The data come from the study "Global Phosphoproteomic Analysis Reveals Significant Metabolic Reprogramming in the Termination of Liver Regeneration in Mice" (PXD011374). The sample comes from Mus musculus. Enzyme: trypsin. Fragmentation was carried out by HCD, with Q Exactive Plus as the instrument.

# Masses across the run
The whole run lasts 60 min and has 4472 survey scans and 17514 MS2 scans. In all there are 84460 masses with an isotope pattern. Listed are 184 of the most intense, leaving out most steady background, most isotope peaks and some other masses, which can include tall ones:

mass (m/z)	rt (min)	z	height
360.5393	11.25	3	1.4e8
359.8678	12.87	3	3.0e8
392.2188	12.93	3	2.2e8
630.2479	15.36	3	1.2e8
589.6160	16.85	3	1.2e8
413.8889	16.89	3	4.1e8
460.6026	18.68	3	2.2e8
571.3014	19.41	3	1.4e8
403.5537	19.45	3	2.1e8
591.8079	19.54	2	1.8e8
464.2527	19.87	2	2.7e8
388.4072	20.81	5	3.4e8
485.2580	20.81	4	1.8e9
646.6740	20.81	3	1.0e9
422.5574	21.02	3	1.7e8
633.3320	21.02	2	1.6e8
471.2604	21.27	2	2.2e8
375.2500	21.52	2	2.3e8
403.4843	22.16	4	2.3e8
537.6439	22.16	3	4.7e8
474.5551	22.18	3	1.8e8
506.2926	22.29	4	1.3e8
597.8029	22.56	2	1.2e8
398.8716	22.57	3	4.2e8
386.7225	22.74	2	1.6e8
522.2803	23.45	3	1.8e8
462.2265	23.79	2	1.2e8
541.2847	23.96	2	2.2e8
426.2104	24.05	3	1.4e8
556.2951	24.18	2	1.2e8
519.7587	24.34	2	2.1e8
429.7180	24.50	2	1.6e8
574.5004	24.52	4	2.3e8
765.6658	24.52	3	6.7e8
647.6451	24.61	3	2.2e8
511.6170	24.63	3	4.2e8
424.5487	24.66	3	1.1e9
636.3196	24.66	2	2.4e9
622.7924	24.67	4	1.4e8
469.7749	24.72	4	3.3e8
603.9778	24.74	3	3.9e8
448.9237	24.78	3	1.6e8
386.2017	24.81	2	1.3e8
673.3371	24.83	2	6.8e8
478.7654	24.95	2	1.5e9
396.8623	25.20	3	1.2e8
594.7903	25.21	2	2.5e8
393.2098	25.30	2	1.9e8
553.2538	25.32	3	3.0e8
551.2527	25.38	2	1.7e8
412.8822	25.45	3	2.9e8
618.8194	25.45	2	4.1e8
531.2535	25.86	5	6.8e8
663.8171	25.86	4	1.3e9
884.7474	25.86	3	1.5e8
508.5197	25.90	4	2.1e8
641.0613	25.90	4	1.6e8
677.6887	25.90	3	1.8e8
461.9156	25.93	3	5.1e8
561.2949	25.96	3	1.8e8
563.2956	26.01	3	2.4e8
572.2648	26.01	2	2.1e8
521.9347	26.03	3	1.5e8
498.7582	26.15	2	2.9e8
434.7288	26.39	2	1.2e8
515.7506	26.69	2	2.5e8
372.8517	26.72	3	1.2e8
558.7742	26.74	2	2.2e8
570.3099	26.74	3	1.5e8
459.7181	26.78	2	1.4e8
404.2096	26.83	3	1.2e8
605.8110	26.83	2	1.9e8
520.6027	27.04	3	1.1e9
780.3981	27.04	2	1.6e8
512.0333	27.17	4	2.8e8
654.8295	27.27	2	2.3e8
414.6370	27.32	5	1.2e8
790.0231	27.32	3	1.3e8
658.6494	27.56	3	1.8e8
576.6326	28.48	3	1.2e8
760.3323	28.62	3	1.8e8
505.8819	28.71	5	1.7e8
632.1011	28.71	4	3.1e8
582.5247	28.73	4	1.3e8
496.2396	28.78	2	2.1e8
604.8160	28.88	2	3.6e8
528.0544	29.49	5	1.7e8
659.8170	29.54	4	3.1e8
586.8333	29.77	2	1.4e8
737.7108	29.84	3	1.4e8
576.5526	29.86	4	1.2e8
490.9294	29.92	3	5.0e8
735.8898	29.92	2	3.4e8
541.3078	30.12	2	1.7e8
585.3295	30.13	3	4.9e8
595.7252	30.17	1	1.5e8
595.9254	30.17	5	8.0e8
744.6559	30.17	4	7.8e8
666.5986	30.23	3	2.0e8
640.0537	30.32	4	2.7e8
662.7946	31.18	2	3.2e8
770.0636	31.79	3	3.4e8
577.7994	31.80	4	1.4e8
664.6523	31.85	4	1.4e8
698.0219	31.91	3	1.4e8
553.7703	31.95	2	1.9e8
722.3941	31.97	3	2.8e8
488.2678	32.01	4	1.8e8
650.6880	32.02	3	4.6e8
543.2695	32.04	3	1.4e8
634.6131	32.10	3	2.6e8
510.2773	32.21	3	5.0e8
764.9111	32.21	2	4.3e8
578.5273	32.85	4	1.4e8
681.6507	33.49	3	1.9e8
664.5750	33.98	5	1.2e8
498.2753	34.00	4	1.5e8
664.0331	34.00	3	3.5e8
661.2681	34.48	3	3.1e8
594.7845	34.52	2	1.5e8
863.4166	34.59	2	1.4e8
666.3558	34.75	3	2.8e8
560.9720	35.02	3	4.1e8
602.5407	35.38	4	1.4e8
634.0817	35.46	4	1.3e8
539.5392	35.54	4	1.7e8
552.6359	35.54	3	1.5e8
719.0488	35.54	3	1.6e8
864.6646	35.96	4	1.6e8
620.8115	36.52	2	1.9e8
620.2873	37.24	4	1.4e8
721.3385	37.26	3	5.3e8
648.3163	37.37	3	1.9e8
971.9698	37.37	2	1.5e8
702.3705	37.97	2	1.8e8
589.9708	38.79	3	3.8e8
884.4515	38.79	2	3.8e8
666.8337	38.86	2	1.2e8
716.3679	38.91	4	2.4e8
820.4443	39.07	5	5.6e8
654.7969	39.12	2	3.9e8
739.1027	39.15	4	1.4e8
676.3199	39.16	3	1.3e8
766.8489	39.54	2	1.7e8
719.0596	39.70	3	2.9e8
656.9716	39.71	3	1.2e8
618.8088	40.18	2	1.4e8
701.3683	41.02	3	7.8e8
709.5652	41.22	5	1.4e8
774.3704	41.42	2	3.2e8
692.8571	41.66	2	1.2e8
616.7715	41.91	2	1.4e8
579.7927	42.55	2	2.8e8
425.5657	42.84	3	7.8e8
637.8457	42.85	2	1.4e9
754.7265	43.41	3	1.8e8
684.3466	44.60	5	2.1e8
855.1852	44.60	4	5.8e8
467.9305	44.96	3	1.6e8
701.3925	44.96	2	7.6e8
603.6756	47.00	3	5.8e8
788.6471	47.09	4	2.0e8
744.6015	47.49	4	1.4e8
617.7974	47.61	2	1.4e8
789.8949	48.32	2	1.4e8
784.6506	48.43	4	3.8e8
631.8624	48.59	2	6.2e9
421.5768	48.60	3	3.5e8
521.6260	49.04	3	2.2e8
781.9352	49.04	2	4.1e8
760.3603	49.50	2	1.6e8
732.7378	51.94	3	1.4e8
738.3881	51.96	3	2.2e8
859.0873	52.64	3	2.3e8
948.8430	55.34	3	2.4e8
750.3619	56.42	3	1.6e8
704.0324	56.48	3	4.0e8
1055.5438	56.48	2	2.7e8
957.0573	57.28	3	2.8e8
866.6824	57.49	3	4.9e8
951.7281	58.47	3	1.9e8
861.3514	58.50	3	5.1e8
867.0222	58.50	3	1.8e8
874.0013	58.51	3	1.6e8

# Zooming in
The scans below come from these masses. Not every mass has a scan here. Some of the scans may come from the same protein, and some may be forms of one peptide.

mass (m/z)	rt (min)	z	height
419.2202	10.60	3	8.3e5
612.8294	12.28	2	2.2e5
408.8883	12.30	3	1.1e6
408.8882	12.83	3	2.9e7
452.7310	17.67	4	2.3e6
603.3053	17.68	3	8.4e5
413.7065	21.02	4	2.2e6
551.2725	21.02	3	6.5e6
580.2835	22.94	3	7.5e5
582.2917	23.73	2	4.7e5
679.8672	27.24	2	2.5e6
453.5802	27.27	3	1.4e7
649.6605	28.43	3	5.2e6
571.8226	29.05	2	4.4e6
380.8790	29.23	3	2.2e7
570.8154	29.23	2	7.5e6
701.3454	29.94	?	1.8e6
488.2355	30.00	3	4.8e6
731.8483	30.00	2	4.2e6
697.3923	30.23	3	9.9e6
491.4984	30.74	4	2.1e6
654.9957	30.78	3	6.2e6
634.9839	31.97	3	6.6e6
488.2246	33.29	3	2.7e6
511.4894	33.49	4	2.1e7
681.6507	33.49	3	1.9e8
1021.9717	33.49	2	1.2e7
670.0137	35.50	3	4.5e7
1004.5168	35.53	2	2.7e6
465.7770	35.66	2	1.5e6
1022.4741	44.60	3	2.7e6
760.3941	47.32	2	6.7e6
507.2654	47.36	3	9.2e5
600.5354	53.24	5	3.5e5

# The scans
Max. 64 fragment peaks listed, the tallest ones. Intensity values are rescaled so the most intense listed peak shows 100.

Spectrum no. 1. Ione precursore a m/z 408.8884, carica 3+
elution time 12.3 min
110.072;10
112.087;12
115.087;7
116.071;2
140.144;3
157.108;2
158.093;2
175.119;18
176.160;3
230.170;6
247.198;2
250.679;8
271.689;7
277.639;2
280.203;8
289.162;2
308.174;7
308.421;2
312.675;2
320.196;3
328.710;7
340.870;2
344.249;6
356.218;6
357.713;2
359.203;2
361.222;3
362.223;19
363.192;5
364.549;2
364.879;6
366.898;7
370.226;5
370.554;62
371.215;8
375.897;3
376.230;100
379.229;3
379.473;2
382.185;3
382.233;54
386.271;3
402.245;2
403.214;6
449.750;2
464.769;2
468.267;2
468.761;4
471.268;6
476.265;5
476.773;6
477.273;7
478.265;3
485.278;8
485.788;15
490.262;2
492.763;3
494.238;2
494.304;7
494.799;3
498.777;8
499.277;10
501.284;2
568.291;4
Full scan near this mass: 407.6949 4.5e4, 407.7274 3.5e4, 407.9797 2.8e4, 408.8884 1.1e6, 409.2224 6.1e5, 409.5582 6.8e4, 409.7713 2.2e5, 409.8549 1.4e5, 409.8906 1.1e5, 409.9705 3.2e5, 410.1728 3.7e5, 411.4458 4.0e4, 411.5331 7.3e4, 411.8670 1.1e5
Fragment ions: y1 +R = 175.119, y2 +N = 289.162, y3 +I = 402.245, b1 +(+229.16)-R = 386.271, b2(2+) +R = 271.689, b3(2+) +N = 328.710, y1-18 = 157.108, y1-17 = 158.093, y4-98 = 471.268, b3-17(2+) = 320.196, prec-98(3+) = 376.230, prec-17(3+) = 403.214, immonium R-17 = 112.087, tag ion = 230.170
Top candidate: (+229.16)-RRNS(+79.97)INR
Reliability: 99%

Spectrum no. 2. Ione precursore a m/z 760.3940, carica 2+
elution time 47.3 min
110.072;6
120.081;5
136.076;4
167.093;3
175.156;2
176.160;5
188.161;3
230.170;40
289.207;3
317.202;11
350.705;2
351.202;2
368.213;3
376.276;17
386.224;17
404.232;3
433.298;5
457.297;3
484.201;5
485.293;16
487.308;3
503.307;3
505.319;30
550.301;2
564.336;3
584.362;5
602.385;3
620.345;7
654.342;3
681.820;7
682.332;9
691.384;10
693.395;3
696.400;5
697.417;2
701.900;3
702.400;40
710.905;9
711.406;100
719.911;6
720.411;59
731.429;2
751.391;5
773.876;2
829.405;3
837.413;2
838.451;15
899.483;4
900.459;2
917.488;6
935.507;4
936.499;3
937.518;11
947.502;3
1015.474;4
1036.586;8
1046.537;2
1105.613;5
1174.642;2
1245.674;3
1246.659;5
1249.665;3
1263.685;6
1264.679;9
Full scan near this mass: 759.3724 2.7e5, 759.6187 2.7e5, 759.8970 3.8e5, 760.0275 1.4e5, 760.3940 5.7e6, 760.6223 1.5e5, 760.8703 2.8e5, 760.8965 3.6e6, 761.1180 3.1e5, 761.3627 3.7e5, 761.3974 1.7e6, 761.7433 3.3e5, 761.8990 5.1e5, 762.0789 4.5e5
Fragment ions: y1 +K(+229.16) = 376.276, y2 +E = 505.319, y3 +D = 620.345, y4 +A = 691.384, y5 +F = 838.451, y6 +V = 937.518, y7 +V = 1036.586, b1 +(+229.16)-S = 317.202, b2 +S(+79.97) = 484.201, b4 +VV = 682.332, b5 +F = 829.405, b7 +AD = 1015.474, y2-18 = 487.308, y8-98 = 1105.613, b2-98 = 386.224, b3-98 = 485.293, b4-98 = 584.362, b5-98 = 731.429, b7-98 = 917.488, b8-98 = 1046.537, a1 = 289.207, a4 = 654.342, prec-98(2+) = 711.406, prec-18(2+) = 751.391, immonium F = 120.081, tag ion = 230.170
Top candidate: (+229.16)-SS(+79.97)VVFADEK(+229.16)
Reliability: 99%

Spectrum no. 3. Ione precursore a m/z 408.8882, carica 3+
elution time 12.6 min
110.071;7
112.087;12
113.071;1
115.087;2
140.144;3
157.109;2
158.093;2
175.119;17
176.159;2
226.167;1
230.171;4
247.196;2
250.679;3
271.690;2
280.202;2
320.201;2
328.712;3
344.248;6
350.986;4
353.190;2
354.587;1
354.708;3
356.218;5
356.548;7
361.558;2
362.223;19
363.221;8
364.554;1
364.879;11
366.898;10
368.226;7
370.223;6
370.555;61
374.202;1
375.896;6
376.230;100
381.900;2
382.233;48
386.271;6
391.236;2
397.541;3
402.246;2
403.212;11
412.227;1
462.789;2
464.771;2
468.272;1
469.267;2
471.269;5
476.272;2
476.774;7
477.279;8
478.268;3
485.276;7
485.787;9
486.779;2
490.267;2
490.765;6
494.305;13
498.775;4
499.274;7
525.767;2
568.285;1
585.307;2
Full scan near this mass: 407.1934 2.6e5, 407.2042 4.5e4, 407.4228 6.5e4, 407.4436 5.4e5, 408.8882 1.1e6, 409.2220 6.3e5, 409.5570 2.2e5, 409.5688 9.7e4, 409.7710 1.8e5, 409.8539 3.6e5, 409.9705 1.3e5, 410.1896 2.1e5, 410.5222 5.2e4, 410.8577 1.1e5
Same precursor as scan 1 and at about the same time. The peaks in common include scan 1's b1, b2(2+), b3(2+), y1 and y3.
Fragment ions: y1 +R = 175.119, y3 +IN = 402.246, b1 +(+229.16)-R = 386.271, b2(2+) +R = 271.690, b3(2+) +N = 328.712, y1-18 = 157.109, y1-17 = 158.093, y4-98 = 471.269, y5-98 = 585.307, b3-17(2+) = 320.201, b4-98(2+) = 363.221, prec-98(3+) = 376.230, prec-17(3+) = 403.212, immonium R-17 = 112.087, tag ion = 230.171
Top candidate: (+229.16)-RRNS(+79.97)INR
Reliability: 95%

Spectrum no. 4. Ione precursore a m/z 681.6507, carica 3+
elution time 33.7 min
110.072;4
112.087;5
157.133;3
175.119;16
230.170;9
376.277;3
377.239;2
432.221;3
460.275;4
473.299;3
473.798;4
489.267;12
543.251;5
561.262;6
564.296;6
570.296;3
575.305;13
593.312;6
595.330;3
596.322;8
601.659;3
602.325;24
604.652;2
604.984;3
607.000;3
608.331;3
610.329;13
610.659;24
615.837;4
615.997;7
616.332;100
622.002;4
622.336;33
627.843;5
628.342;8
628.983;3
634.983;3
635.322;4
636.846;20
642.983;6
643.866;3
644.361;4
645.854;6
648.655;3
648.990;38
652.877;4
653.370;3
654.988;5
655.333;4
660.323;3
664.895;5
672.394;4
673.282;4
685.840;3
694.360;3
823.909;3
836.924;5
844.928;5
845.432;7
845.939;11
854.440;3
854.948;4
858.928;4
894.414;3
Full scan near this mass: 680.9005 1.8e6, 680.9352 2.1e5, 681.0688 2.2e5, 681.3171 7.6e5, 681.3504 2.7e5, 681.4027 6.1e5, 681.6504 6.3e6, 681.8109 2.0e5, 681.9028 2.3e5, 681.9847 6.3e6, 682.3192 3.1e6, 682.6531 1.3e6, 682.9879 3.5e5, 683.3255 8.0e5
Fragment ions: y1 +R = 175.119, y3 +QE = 432.221, y4 +E = 561.262, y7(2+) +RK(+229.16)D = 595.330, y8(2+) +T(+79.97) = 685.840, b1 +(+229.16)-F = 377.239, b3 +T(+79.97)D = 673.282, y4-18 = 543.251, y8-98(2+) = 636.846, y9-98(2+) = 694.360, b2-98 = 460.275, b3-98 = 575.305, prec-98(3+) = 648.990, immonium R-17 = 112.087, tag ion = 230.170
Top candidate: (+229.16)-FT(+79.97)DT(+79.97)RK(+229.16)DEQER
Reliability: 99%

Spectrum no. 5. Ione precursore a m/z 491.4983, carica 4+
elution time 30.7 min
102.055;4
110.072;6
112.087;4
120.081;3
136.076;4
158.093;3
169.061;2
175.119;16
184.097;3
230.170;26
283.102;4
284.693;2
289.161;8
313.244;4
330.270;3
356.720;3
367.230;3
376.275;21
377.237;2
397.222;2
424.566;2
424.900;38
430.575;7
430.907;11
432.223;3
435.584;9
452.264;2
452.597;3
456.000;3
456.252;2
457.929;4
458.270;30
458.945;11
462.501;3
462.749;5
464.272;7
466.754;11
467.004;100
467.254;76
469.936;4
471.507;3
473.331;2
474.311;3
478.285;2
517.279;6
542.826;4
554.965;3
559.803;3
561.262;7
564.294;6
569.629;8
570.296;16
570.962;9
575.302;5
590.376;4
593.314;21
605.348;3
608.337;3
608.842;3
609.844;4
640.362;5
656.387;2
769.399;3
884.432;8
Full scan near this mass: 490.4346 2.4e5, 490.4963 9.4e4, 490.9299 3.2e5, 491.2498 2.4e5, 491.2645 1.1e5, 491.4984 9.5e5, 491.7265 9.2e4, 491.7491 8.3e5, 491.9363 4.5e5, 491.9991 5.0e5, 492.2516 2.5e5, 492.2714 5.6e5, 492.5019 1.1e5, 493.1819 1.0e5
Against scan 4, the neutral mass is about 79.97 Da lighter. Recurring here: scan 4's b1, y1, y3 and y4. Moved by the same mass: that scan's b3 to 593.314.
Fragment ions: y1 +R = 175.119, y3 +QE = 432.223, y4 +E = 561.262, y6(2+) +K(+229.16)D = 517.279, y7(3+) +R = 397.222, b1 +(+229.16)-F = 377.237, b2 +T = 478.285, b3 +D = 593.314, y1-17 = 158.093, b3-18 = 575.302, prec-98(4+) = 467.004, immonium E = 102.055, immonium R-17 = 112.087, immonium F = 120.081, tag ion = 230.170, prec-98(4+) isotope = 467.254
Top candidate: (+229.16)-FTDT(+79.97)RK(+229.16)DEQER
Reliability: 95%

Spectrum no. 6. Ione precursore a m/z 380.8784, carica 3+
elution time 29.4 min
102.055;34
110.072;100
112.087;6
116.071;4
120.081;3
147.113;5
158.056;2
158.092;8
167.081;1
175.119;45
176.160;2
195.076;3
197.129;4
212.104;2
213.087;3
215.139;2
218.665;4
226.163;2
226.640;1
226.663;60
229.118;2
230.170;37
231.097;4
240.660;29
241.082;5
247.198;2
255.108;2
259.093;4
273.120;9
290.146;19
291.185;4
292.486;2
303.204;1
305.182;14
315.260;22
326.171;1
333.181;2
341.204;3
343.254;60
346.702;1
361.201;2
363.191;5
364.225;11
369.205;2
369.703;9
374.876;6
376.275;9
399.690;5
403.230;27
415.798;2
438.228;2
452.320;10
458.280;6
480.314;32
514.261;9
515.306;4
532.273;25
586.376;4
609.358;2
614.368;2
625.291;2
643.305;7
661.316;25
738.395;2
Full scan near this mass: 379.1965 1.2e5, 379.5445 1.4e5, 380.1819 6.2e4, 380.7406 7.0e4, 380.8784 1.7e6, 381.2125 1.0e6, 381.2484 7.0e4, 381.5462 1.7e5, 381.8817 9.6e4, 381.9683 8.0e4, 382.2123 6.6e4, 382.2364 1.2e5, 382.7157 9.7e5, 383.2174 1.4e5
Fragment ions: y1 +R = 175.119, y2 +D = 290.146, y3 +I = 403.230, y4 +E = 532.273, y5 +E = 661.316, y6(2+) +H = 399.690, b1 +(+229.16)-L = 343.254, b2 +H = 480.314, b2(2+) = 240.660, b3 +E = 609.358, b3(2+) = 305.182, b4 +E = 738.395, b4(2+) = 369.703, y1-17 = 158.092, y2-17 = 273.120, y4-18 = 514.261, y5-18 = 643.305, a1 = 315.260, a2 = 452.320, prec-18(3+) = 374.876, int(ID) = 229.118, int(EE-28) = 231.097, int(EE-18) = 241.082, int(EE) = 259.093, immonium E = 102.055, immonium H = 110.072, immonium R-17 = 112.087, tag ion = 230.170
Top candidate: (+229.16)-LHEEIDR
Reliability: 99%

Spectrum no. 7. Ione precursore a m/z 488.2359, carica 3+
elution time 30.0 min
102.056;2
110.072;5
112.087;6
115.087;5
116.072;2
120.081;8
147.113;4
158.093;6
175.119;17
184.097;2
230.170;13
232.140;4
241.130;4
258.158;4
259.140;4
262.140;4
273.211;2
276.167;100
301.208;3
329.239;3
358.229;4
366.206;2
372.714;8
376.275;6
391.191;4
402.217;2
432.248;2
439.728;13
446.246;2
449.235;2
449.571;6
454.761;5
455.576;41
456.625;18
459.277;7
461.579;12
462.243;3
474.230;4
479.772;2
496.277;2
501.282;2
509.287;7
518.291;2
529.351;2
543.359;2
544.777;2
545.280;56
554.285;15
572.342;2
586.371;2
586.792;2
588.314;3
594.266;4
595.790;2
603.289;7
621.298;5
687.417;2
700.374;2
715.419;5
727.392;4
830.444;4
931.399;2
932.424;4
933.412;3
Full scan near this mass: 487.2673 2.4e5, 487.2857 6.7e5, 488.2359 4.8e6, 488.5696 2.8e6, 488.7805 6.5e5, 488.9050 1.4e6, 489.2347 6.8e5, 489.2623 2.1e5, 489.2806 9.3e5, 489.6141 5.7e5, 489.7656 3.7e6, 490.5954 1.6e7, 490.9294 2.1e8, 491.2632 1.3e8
Fragment ions: y1 +R = 175.119, y2 +T = 276.167, y3 +D = 391.191, b1 +(+229.16)-A = 301.208, b2 +G = 358.229, b4 +ET = 588.314, b5(2+) +R = 372.714, b6(2+) +F = 446.246, b8(2+) +T(+79.97)D = 594.266, y1-17 = 158.093, y2-18 = 258.158, y2-17 = 259.140, y4-98 = 474.230, y5-98 = 621.298, y7-98(2+) = 439.728, b5-17 = 727.392, b8-98(2+) = 545.280, a1 = 273.211, a3 = 459.277, prec-98(3+) = 455.576, immonium E = 102.056, immonium R-17 = 112.087, immonium F = 120.081, tag ion = 230.170
Top candidate: (+229.16)-AGETRFT(+79.97)DTR
Reliability: 99%

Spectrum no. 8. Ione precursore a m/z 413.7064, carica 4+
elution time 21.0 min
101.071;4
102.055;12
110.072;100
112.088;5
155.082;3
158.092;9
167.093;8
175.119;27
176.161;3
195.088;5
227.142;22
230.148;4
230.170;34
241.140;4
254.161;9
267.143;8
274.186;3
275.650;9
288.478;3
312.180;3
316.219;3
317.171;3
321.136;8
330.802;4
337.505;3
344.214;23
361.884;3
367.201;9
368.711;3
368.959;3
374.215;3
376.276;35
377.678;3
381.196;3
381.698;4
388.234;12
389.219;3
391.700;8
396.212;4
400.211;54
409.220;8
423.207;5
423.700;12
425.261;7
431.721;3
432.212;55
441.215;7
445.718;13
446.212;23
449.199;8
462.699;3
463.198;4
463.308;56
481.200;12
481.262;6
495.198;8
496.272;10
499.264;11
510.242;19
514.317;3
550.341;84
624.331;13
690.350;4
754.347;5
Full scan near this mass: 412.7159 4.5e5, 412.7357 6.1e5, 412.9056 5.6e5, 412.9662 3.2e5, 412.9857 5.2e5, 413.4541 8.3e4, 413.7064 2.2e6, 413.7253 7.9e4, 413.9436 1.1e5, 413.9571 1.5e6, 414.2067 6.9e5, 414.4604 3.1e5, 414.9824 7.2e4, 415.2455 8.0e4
Fragment ions: y1 +K(+229.16) = 376.276, y2 +S = 463.308, y3 +S = 550.341, b1 +(+229.16)-N = 344.214, b2(2+) +H = 241.140, b6(2+) = 495.198, b3-98(2+) = 275.650, b5-98 = 754.347, b5-98(2+) = 377.678, b6-98(2+) = 446.212, a1 = 316.219, int(GH-28) = 167.093, int(GH) = 195.088, immonium H = 110.072, tag ion = 230.170
Top candidate: (+229.16)-NHS(+79.97)M(+15.99)GHISSK(+229.16)
Reliability: 99%

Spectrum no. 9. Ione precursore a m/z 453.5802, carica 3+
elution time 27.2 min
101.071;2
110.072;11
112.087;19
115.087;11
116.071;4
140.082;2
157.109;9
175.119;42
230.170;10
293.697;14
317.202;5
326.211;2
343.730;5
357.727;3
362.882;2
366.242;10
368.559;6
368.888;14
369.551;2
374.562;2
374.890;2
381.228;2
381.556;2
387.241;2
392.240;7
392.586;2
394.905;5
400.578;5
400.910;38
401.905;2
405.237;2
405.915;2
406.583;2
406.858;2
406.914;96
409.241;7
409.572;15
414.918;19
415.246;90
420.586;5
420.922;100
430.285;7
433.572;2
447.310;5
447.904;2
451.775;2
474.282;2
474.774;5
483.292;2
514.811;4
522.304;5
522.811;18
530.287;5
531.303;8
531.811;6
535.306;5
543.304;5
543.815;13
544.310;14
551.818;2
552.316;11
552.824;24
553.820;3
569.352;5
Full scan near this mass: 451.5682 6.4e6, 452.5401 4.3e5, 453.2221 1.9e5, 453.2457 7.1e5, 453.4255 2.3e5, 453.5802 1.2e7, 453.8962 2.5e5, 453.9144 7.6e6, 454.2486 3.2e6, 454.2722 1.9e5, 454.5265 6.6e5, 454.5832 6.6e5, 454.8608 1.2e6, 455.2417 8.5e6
Fragment ions: y1 +R = 175.119, b1 +(+229.16)-S = 317.202, b2 +L = 430.285, b3(2+) +R = 293.697, b4(2+) +Q = 357.727, y1-18 = 157.109, b5-98(2+) = 392.240, prec-98(3+) = 420.922, prec-17(3+) = 447.904, immonium Q = 101.071, immonium R-17 = 112.087, tag ion = 230.170
Top candidate: (+229.16)-SLRQS(+79.97)FRR
Reliability: 99%

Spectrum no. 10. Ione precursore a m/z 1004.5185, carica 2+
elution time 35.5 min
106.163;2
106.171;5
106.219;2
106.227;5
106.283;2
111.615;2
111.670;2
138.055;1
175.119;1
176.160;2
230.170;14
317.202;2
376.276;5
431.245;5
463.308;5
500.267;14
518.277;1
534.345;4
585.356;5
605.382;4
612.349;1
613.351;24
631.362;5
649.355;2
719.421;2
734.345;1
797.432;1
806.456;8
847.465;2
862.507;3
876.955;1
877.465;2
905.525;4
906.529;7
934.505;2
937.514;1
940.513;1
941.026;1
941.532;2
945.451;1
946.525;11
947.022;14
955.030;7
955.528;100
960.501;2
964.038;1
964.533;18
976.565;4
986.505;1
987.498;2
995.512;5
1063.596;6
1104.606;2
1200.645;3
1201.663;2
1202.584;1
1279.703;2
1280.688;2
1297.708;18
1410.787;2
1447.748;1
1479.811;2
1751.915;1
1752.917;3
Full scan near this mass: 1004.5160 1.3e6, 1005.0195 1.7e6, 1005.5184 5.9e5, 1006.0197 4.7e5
Fragment ions: y1 +K(+229.16) = 376.276, y2 +S = 463.308, y3 +A = 534.345, y4 +A = 605.382, y5 +N = 719.421, y6 +S = 806.456, y7 +V = 905.525, y8 +A = 976.565, y9 +S = 1063.596, y10 +H = 1200.645, y11 +P = 1297.708, y11(2+) = 649.355, y12 +L = 1410.787, b1 +(+229.16)-S = 317.202, b2 +N = 431.245, b9 = 1202.584, y11-18 = 1279.703, y11-17 = 1280.688, y13-98 = 1479.811, y14-98(2+) = 797.432, b3-98 = 500.267, b4-98 = 613.351, b6-98 = 847.465, b9-98 = 1104.606, b13-98 = 1447.748, prec-98(2+) = 955.528, prec-18(2+) = 995.512, tag ion = 230.170
Top candidate: (+229.16)-SNS(+79.97)LPHSAVSNAASK(+229.16)
Reliability: 99%

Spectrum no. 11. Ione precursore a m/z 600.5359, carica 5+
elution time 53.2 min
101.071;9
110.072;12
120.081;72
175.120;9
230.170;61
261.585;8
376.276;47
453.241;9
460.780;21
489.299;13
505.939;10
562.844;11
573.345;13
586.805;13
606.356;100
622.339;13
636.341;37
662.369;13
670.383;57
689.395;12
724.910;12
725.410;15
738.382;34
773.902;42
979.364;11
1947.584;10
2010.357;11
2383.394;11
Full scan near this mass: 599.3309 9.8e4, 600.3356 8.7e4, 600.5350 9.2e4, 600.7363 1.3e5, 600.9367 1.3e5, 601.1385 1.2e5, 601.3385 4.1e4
Fragment ions: y1 +K(+229.16) = 376.276, y4(2+) +K(+229.16)ED = 489.299, y5(2+) +F = 562.844, y6(2+) +S = 606.356, y7(2+) +Q = 670.383, b9(2+) = 586.805, b10(2+) +V = 636.341, b12(2+) +FG = 738.382, b13(2+) +A = 773.902, b7-98(2+) = 460.780, b12-98(2+) = 689.395, b13-98(2+) = 724.910, immonium Q = 101.071, immonium F = 120.081, tag ion = 230.170, b13-98(2+) isotope = 725.410
Top candidate: (+229.16)-ALRPPSS(+79.97)PGVFGALQSFK(+229.16)EDK(+229.16)
Reliability: 80%
Runners-up: (+229.16)-ALRPPS(+79.97)SPGVFGALQSFK(+229.16)EDK(+229.16) [15%]
Positional isomers that this scan does not fully resolve.

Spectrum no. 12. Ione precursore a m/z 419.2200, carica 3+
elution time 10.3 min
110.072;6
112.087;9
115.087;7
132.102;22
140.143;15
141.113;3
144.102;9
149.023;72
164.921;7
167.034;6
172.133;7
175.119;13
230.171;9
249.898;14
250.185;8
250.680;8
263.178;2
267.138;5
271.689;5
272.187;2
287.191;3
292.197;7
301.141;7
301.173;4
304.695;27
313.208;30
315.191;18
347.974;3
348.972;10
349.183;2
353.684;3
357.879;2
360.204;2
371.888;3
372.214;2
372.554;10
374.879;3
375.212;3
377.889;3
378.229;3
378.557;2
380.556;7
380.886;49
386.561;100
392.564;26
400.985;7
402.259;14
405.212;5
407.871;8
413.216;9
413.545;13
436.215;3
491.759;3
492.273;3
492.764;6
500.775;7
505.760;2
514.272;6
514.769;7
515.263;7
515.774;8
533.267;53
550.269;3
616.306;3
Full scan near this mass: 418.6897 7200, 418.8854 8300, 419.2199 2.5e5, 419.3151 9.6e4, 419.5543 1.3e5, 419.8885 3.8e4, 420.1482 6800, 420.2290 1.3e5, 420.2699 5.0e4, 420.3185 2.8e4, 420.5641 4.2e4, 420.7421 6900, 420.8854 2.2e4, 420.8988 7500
Fragment ions: y1 +R = 175.119, y3 +SS = 349.183, y4 +S = 436.215, y5 +P = 533.267, y5(2+) = 267.138, b2(2+) +(+229.16)-RR = 271.689, y6-98 = 616.306, b2-17(2+) = 263.178, b3-98(2+) = 313.208, b3-17(2+) = 353.684, prec-98(3+) = 386.561, prec-18(3+) = 413.216, prec-17(3+) = 413.545, immonium R-17 = 112.087, tag ion = 230.171
Top candidate: (+229.16)-RRT(+79.97)PSSSR
Reliability: 95%

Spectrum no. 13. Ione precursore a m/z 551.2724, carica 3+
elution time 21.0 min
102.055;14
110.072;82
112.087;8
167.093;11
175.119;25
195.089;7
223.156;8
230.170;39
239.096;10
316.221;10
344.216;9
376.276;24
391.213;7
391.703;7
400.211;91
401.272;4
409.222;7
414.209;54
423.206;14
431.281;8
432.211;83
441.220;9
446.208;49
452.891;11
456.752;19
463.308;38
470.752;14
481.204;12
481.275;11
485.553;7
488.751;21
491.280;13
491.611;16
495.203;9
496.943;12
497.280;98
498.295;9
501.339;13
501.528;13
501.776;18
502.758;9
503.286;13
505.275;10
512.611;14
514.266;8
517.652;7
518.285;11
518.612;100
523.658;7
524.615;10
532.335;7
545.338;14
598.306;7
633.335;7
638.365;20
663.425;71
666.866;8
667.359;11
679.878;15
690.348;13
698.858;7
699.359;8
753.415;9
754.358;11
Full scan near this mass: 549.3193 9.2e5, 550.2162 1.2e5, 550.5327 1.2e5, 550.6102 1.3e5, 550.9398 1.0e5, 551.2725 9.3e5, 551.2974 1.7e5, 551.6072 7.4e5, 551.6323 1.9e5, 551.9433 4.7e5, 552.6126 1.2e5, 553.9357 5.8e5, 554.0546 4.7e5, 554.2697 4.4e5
Same neutral mass as scan 8, in a different charge state and at about the same time. Shared peaks include scan 8's b1, b6(2+), y1 and y2.
Fragment ions: y1 +K(+229.16) = 376.276, y2 +S = 463.308, y4 +IS = 663.425, b1 +(+229.16)-N = 344.216, b2 +H = 481.275, b6(2+) = 495.203, y2-18(2+) = 223.156, y3-18 = 532.335, b5-98 = 754.358, b6-98(2+) = 446.208, b7-98(2+) = 502.758, a1 = 316.221, prec-98(3+) = 518.612, immonium H = 110.072, tag ion = 230.170
Top candidate: (+229.16)-NHS(+79.97)M(+15.99)GHISSK(+229.16)
Reliability: 99%

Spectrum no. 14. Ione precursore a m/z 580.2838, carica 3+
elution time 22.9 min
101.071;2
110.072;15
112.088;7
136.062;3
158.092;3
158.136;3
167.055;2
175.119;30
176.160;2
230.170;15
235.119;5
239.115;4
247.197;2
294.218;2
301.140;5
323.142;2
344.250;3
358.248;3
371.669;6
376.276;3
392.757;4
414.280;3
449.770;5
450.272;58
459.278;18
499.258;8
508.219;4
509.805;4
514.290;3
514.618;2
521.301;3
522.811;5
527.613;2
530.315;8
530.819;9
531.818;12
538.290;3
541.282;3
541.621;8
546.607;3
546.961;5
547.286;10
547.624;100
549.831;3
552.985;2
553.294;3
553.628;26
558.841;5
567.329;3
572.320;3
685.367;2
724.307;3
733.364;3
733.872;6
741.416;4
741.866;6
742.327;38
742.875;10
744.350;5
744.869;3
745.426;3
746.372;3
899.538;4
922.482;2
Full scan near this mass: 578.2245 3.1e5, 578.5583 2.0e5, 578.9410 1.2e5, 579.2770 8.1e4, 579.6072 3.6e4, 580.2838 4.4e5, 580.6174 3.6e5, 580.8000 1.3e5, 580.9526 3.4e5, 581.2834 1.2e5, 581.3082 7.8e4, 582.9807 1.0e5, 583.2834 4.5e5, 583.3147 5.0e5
Fragment ions: y1 +R = 175.119, y4 +SMD = 508.219, y5(2+) +H = 323.142, y6 +P = 742.327, y6(2+) = 371.669, b1(2+) +(+229.16)-K(+229.16) = 294.218, b2(2+) +Q = 358.248, b4(2+) +S(+79.97)D = 499.258, y1-17 = 158.092, b3-98(2+) = 392.757, b4-98 = 899.538, b4-98(2+) = 450.272, b6-98(2+) = 567.329, b9-98(2+) = 733.872, prec-98(3+) = 547.624, int(PH) = 235.119, immonium Q = 101.071, immonium H = 110.072, immonium R-17 = 112.088, tag ion = 230.170
Top candidate: (+229.16)-K(+229.16)QS(+79.97)DPHSMDR
Reliability: 99%

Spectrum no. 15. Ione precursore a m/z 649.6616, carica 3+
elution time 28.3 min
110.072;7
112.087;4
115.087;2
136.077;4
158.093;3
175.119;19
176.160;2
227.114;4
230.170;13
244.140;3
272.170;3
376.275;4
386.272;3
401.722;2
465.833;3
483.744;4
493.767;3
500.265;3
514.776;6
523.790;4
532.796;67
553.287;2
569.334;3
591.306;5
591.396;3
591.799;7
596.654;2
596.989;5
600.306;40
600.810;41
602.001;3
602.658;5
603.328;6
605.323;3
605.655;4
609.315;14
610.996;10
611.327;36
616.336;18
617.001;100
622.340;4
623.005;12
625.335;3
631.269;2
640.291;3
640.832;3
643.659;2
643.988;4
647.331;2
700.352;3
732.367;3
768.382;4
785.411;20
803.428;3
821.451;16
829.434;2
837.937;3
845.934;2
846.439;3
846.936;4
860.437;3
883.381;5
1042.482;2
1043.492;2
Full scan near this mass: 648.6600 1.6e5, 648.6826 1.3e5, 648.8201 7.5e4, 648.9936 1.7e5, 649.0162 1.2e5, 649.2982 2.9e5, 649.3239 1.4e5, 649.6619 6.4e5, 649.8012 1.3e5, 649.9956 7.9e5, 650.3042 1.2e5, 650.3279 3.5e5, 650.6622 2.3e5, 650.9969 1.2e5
Fragment ions: y1 +R = 175.119, y5 = 625.335, y7 +PV = 821.451, y9(2+) +SR = 532.796, y11(2+) +TD = 640.832, b1 +(+229.16)-R = 386.272, b5 = 883.381, y1-17 = 158.093, y9-18(2+) = 523.790, y13-98(2+) = 732.367, b3-98 = 569.334, b5-98 = 785.411, b7-98(2+) = 514.776, b13-98(2+) = 837.937, prec-98(3+) = 617.001, prec-18(3+) = 643.659, prec-17(3+) = 643.988, int(SR) = 244.140, immonium R-17 = 112.087, immonium Y = 136.077, tag ion = 230.170
Top candidate: (+229.16)-RNS(+79.97)TDSRPVSVTYR
Reliability: 85%
Runners-up: another sequence or form [15%]

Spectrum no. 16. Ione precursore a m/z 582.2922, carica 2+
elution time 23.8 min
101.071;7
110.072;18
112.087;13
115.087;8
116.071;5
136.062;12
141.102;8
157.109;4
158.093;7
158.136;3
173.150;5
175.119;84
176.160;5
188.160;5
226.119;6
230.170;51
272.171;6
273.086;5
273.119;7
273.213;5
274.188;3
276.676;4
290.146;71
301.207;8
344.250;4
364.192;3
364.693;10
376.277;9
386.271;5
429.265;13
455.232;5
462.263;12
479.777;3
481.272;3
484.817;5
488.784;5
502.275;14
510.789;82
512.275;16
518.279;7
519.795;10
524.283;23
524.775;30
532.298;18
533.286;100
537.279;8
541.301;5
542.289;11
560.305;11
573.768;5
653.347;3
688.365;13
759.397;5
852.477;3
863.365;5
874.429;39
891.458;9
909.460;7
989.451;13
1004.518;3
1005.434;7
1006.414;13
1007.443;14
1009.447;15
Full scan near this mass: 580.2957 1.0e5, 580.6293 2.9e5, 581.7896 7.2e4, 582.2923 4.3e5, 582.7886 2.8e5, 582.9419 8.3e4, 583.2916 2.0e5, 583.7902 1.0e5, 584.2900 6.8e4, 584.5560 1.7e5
Fragment ions: y1 +R = 175.119, y2 +D = 290.146, y7 = 863.365, b1 +(+229.16)-A = 301.207, b2 +Q = 429.265, b3 +M = 560.305, b4 +Q = 688.365, b5 +A = 759.397, b6 +D = 874.429, b7 +D = 989.451, y1-18 = 157.109, y1-17 = 158.093, y2-17 = 273.119, b3-18 = 542.289, a1 = 273.213, prec-17(2+) = 573.768, immonium Q = 101.071, immonium R-17 = 112.087, tag ion = 230.170
Top candidate: (+229.16)-AQMQADDR
Reliability: 85%
Runners-up: another sequence or form [15%]

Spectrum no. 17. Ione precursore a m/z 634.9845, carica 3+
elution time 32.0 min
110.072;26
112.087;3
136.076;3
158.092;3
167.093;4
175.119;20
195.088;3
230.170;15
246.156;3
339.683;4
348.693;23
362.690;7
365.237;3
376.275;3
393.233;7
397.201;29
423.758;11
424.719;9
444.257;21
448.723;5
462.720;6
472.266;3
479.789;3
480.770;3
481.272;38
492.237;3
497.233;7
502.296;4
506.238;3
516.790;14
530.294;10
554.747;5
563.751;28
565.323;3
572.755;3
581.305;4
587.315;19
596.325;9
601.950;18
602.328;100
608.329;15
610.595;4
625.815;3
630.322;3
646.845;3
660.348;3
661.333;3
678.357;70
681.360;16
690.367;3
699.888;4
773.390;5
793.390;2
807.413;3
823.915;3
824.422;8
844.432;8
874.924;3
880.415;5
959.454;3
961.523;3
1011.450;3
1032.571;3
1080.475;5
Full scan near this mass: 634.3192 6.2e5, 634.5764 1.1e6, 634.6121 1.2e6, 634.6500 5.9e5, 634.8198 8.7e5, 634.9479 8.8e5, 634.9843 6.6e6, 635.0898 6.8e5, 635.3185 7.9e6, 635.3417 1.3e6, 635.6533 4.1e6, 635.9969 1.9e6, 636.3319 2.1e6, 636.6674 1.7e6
Fragment ions: y1 +R = 175.119, y2 +A = 246.156, y4 +PT = 444.257, b4(2+) = 423.758, b5(2+) +D = 481.272, b6 +A = 1032.571, b6(2+) = 516.790, b8(2+) +PY = 646.845, y1-17 = 158.092, y7-98 = 773.390, y8-98 = 844.432, y9-98 = 959.454, b5-18(2+) = 472.266, b9-98(2+) = 681.360, prec-98(3+) = 602.328, immonium R-17 = 112.087, immonium Y = 136.076, tag ion = 230.170
Top candidate: (+229.16)-K(+229.16)GSDDAPYS(+79.97)PTAR
Reliability: 99%

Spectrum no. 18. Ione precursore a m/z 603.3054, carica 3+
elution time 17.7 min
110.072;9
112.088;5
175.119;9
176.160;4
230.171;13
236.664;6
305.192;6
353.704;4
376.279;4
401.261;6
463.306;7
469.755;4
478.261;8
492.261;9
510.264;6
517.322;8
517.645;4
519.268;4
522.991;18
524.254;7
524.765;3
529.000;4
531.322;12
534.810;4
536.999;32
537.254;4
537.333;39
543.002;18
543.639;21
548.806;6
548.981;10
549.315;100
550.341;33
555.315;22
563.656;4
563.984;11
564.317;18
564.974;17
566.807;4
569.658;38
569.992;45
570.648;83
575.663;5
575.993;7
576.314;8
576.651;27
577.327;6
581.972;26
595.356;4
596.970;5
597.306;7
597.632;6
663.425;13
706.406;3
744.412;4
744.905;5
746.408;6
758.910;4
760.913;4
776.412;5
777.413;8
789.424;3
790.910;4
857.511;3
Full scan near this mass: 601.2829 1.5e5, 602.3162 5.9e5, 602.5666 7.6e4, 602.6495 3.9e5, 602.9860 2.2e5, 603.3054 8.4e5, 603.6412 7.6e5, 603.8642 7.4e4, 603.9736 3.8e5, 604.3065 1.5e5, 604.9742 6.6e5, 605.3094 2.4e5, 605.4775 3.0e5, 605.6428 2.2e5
Against scan 8, this peptide measures about 156.10 Da heavier. Recurring here: that scan's y1, y2 and y3.
Fragment ions: y1 +K(+229.16) = 376.279, y2 +S = 463.306, y3 +S = 550.341, y4 +I = 663.425, y6 +GH = 857.511, b4-98 = 706.406, b4-98(2+) = 353.704, b7-98(2+) = 524.254, prec-98(3+) = 570.648, prec-64(3+) = 581.972, prec-18(3+) = 597.306, prec-17(3+) = 597.632, immonium H = 110.072, immonium R-17 = 112.088, tag ion = 230.171
Top candidate: (+229.16)-RNHS(+79.97)M(+15.99)GHISSK(+229.16)
Reliability: 99%

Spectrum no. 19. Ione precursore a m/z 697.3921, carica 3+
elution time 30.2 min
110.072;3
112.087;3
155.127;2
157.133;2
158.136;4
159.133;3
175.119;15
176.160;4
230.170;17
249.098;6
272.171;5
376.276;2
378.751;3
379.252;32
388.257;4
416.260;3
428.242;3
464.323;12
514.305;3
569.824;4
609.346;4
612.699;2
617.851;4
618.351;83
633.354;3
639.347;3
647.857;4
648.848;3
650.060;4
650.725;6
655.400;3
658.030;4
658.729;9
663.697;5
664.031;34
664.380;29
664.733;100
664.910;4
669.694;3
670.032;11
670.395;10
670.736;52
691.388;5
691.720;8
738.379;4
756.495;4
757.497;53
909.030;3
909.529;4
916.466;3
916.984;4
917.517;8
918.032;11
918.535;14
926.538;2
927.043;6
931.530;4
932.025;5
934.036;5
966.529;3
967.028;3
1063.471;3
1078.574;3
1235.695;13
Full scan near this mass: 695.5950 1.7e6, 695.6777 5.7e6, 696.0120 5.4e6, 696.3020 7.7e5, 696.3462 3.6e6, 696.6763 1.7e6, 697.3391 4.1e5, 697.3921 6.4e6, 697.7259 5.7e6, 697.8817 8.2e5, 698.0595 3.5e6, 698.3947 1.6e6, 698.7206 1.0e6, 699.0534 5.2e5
Fragment ions: y1 +R = 175.119, y8(2+) = 569.824, y9 +P = 1235.695, y9(2+) = 618.351, b3(2+) +(+229.16)-SK(+229.16)T(+79.97) = 428.242, y9-18(2+) = 609.346, b3-98 = 757.497, b3-98(2+) = 379.252, prec-98(3+) = 664.733, prec-18(3+) = 691.388, prec-17(3+) = 691.720, immonium R-17 = 112.087, tag ion = 230.170
Top candidate: (+229.16)-SK(+229.16)T(+79.97)PPK(+229.16)SYSTAR
Reliability: 80%
Runners-up: (+229.16)-S(+79.97)K(+229.16)TPPK(+229.16)SYSTAR [5%]
Positional isomers that this scan does not fully resolve.

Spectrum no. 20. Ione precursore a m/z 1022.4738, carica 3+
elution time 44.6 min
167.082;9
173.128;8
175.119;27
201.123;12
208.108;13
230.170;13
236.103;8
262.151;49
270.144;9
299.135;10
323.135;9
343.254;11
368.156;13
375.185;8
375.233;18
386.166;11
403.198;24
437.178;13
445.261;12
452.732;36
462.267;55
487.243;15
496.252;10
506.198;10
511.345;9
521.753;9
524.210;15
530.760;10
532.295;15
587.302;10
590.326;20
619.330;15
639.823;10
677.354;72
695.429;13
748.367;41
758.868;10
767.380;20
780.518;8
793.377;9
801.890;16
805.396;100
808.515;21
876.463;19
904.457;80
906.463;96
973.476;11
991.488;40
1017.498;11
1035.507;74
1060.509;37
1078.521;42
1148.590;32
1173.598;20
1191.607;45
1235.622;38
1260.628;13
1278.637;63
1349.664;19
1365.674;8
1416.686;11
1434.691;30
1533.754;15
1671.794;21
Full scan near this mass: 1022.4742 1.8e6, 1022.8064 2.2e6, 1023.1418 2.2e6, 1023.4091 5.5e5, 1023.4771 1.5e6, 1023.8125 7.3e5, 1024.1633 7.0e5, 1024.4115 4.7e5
Fragment ions: y1 +R = 175.119, y2 +S = 262.151, y3 +L = 375.233, y4 +S = 462.267, y5 +Q = 590.326, y6 +S = 677.354, y8 +TQ = 906.463, y9 +E = 1035.507, y10 +L = 1148.590, y11 +S = 1235.622, y12 +N = 1349.664, y14 +PS = 1533.754, y14(2+) = 767.380, b2 +(+229.16)-SQ = 445.261, b3 +S = 532.295, b4 +S = 619.330, b5 +E = 748.367, b6 +G = 805.396, b7 +V = 904.457, b8 +S = 991.488, b9 +S = 1078.521, b10 +L = 1191.607, b11 +S = 1278.637, b12 +S = 1365.674, y9-18 = 1017.498, y14-17(2+) = 758.868, y15-98(2+) = 801.890, b8-18 = 973.476, b9-18 = 1060.509, b10-18 = 1173.598, b11-18 = 1260.628, b13-98 = 1434.691, a7 = 876.463, int(SL-28) = 173.128, int(SL) = 201.123, int(PSN) = 299.135, int(SSLS) = 375.185, int(PSNS) = 386.166, tag ion = 230.170
Top candidate: (+229.16)-SQSSEGVSSLSSS(+79.97)PSNSLETQSQSLSR
Reliability: 98%

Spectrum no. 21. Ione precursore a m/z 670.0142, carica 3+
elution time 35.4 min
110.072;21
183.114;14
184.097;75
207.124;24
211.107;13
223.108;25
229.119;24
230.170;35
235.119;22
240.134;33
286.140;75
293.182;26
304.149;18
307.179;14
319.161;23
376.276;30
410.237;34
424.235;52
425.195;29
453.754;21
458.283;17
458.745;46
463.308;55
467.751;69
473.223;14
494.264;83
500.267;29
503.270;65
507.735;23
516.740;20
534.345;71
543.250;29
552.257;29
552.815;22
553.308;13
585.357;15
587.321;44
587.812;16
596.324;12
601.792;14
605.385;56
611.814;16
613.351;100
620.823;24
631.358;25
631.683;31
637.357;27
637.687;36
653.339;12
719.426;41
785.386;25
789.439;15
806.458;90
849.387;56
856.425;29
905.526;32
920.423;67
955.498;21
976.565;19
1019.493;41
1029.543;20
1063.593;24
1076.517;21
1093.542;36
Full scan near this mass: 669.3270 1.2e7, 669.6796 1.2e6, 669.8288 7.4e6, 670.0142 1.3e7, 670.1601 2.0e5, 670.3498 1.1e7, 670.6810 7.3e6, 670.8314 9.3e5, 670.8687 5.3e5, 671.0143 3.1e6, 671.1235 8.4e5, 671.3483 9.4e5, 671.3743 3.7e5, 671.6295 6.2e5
Same neutral mass as scan 10, at another charge and at about the same time. A modification may sit on another residue here, which would move the fragments between the two sites. Shared peaks include scan 10's y2, y3, y4, y5, y6, y7, y8 and y9.
Fragment ions: y1 +K(+229.16) = 376.276, y2 +S = 463.308, y3 +A = 534.345, y4 +A = 605.385, y5 +N = 719.426, y6 +S = 806.458, y7 +V = 905.526, y8 +A = 976.565, y9 +S = 1063.593, b6(2+) = 473.223, b7(2+) +S = 516.740, b8(2+) +A = 552.257, b9(2+) +V = 601.792, y6-17 = 789.439, b3-98 = 500.267, b4-98 = 613.351, b6-98(2+) = 424.235, b7-98(2+) = 467.751, b7-18(2+) = 507.735, b8-98(2+) = 503.270, b8-18(2+) = 543.250, b10-98(2+) = 596.324, b11-98(2+) = 653.339, prec-98(3+) = 637.357, int(PH-28) = 207.124, int(PH) = 235.119, immonium H = 110.072, tag ion = 230.170, prec-98(3+) isotope = 637.687
Top candidate: (+229.16)-S(+79.97)NSLPHSAVSNAASK(+229.16)
Reliability: 65%
Runners-up: (+229.16)-SNS(+79.97)LPHSAVSNAASK(+229.16) [35%]
Positional isomers that this scan does not fully resolve.

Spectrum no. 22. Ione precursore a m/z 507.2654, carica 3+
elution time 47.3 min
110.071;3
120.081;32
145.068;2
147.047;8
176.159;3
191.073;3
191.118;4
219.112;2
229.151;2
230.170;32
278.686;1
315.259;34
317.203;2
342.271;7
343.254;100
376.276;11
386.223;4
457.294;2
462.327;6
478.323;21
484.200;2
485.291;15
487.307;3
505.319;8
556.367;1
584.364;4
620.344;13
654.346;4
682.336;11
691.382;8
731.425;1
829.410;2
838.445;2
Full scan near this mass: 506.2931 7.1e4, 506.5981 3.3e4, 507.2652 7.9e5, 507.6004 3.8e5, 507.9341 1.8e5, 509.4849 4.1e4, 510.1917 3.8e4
Same neutral mass as scan 2, at another charge and at about the same time. The peaks in common include that scan's b2, b4, b5, y1, y2, y3, y4 and y5.
Fragment ions: y1 +K(+229.16) = 376.276, y2 +E = 505.319, y3 +D = 620.344, y4 +A = 691.382, y5 +F = 838.445, b1 +(+229.16)-S = 317.203, b2 +S(+79.97) = 484.200, b4 +VV = 682.336, b5 +F = 829.410, y2-18 = 487.307, b2-98 = 386.223, b3-98 = 485.291, b4-98 = 584.364, b5-98 = 731.425, a4 = 654.346, immonium F = 120.081, tag ion = 230.170
Top candidate: (+229.16)-SS(+79.97)VVFADEK(+229.16)
Reliability: 95%

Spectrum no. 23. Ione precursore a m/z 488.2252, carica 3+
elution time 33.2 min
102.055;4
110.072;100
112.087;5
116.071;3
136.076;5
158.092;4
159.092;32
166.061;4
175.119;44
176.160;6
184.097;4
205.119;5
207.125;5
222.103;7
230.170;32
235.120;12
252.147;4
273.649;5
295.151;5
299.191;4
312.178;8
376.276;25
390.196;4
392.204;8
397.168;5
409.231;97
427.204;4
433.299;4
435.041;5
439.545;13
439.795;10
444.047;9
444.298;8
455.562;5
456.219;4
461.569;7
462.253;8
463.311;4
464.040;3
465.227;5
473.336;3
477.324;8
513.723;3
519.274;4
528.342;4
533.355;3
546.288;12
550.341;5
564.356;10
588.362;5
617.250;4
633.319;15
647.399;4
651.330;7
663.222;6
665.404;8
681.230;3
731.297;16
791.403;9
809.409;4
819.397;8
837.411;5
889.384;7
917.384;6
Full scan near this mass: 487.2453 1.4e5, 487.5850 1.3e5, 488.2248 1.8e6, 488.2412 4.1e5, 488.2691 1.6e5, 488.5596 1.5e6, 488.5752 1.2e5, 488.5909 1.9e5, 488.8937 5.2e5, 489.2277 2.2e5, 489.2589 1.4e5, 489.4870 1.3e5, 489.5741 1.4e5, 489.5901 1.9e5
Fragment ions: y1 +R = 175.119, y2 +H = 312.178, y3 +P = 409.231, y3(2+) = 205.119, y4 +H = 546.288, y4(2+) = 273.649, b1 +(+229.16)-S(+79.97) = 397.168, b3 +YG = 617.250, b4 +N = 731.297, b5 +W = 917.384, y1-17 = 158.092, y2-17 = 295.151, y3-17 = 392.204, b2-98 = 462.253, b3-98 = 519.274, b4-98 = 633.319, b5-98 = 819.397, a5 = 889.384, prec-98(3+) = 455.562, int(HP-28) = 207.125, int(HP) = 235.120, immonium H = 110.072, immonium R-17 = 112.087, immonium Y = 136.076, immonium W = 159.092, tag ion = 230.170
Top candidate: (+229.16)-S(+79.97)YGNWHPHR
Reliability: 99%

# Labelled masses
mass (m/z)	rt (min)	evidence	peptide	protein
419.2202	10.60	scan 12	(+229.16)-RRT(+79.97)PSSSR	Srsf11
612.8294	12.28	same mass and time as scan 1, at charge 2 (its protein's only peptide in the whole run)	(+229.16)-RRNS(+79.97)INR	Myo1f (or a close relative) (rests on one peptide)
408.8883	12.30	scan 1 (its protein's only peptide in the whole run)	(+229.16)-RRNS(+79.97)INR	Myo1f (or a close relative) (rests on one peptide)
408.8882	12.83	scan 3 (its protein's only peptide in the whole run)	(+229.16)-RRNS(+79.97)INR	Myo1f (or a close relative) (rests on one peptide)
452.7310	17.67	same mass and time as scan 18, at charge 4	(+229.16)-RNHS(+79.97)M(+15.99)GHISSK(+229.16)	Wdr20
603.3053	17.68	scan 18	(+229.16)-RNHS(+79.97)M(+15.99)GHISSK(+229.16)	Wdr20
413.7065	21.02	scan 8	(+229.16)-NHS(+79.97)M(+15.99)GHISSK(+229.16)	Wdr20
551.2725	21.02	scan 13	(+229.16)-NHS(+79.97)M(+15.99)GHISSK(+229.16)	Wdr20
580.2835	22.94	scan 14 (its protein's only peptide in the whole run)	(+229.16)-K(+229.16)QS(+79.97)DPHSMDR	Slc4a8 (rests on one peptide)
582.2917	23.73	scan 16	(+229.16)-AQMQADDR	Ube4b
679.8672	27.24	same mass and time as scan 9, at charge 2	(+229.16)-SLRQS(+79.97)FRR	Llgl2 (or a close relative)
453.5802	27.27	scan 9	(+229.16)-SLRQS(+79.97)FRR	Llgl2 (or a close relative)
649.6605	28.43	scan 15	(+229.16)-RNS(+79.97)TDSRPVSVTYR	Wdr20
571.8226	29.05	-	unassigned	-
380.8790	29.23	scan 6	(+229.16)-LHEEIDR	Cyp2e1
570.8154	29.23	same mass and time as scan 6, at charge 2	(+229.16)-LHEEIDR	Cyp2e1
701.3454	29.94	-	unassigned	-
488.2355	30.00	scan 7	(+229.16)-AGETRFT(+79.97)DTR	Eef2
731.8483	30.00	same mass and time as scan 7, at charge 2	(+229.16)-AGETRFT(+79.97)DTR	Eef2
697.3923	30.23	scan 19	(+229.16)-SK(+229.16)T(+79.97)PPK(+229.16)SYSTAR (site uncertain)	Srsf11
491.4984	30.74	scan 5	(+229.16)-FTDT(+79.97)RK(+229.16)DEQER	Eef2
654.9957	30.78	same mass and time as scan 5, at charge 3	(+229.16)-FTDT(+79.97)RK(+229.16)DEQER	Eef2
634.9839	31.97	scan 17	(+229.16)-K(+229.16)GSDDAPYS(+79.97)PTAR	Phf2
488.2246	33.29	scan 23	(+229.16)-S(+79.97)YGNWHPHR	Llgl2
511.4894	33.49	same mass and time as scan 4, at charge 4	(+229.16)-FT(+79.97)DT(+79.97)RK(+229.16)DEQER	Eef2
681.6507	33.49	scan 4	(+229.16)-FT(+79.97)DT(+79.97)RK(+229.16)DEQER	Eef2
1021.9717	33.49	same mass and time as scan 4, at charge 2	(+229.16)-FT(+79.97)DT(+79.97)RK(+229.16)DEQER	Eef2
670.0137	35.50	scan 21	(+229.16)-S(+79.97)NSLPHSAVSNAASK(+229.16) (site uncertain)	Wdr20
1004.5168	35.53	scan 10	(+229.16)-SNS(+79.97)LPHSAVSNAASK(+229.16)	Wdr20
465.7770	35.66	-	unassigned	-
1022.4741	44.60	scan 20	(+229.16)-SQSSEGVSSLSSS(+79.97)PSNSLETQSQSLSR	Ube4b
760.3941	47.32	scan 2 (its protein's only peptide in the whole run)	(+229.16)-SS(+79.97)VVFADEK(+229.16)	Dock2 (rests on one peptide)
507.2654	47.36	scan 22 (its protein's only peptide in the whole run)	(+229.16)-SS(+79.97)VVFADEK(+229.16)	Dock2 (rests on one peptide)
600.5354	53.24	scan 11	(+229.16)-ALRPPSS(+79.97)PGVFGALQSFK(+229.16)EDK(+229.16) (site uncertain)	Phf2

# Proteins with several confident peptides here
- Scans 4, 5 and 7: 2 peptides of Elongation factor 2 (Eef2, P58252). These scans cover residues 51-66 of its 858 residues.
- Scans 8, 10, 13, 15, 18 and 21: 4 peptides of WD repeat-containing protein 20 (Wdr20, Q3UWE6). These scans cover residues 355-368, 432-446 and 480-490 of its 569 residues.
- Scans 9 and 23: 2 peptides of LLGL scribble cell polarity complex component 2 (Llgl2, Q3TJ91). These scans cover residues 649-656 and 1006-1014 of its 1027 residues. 1 of the peptides could also come from a close relative.
- Scans 11 and 17: 2 peptides of Lysine-specific demethylase PHF2 (Phf2, Q9WTU0). These scans cover residues 645-665 and 891-903 of its 1096 residues.
- Scans 12 and 19: 2 peptides of Serine and arginine-rich splicing factor 11 (Srsf11, E9Q6E5). These scans cover residues 286-293 and 351-362 of its 511 residues.
- Scans 16 and 20: 2 peptides of Ubiquitin conjugation factor E4 B (Ube4b, Q9ES00). These scans cover residues 76-102 and 543-550 of its 1173 residues.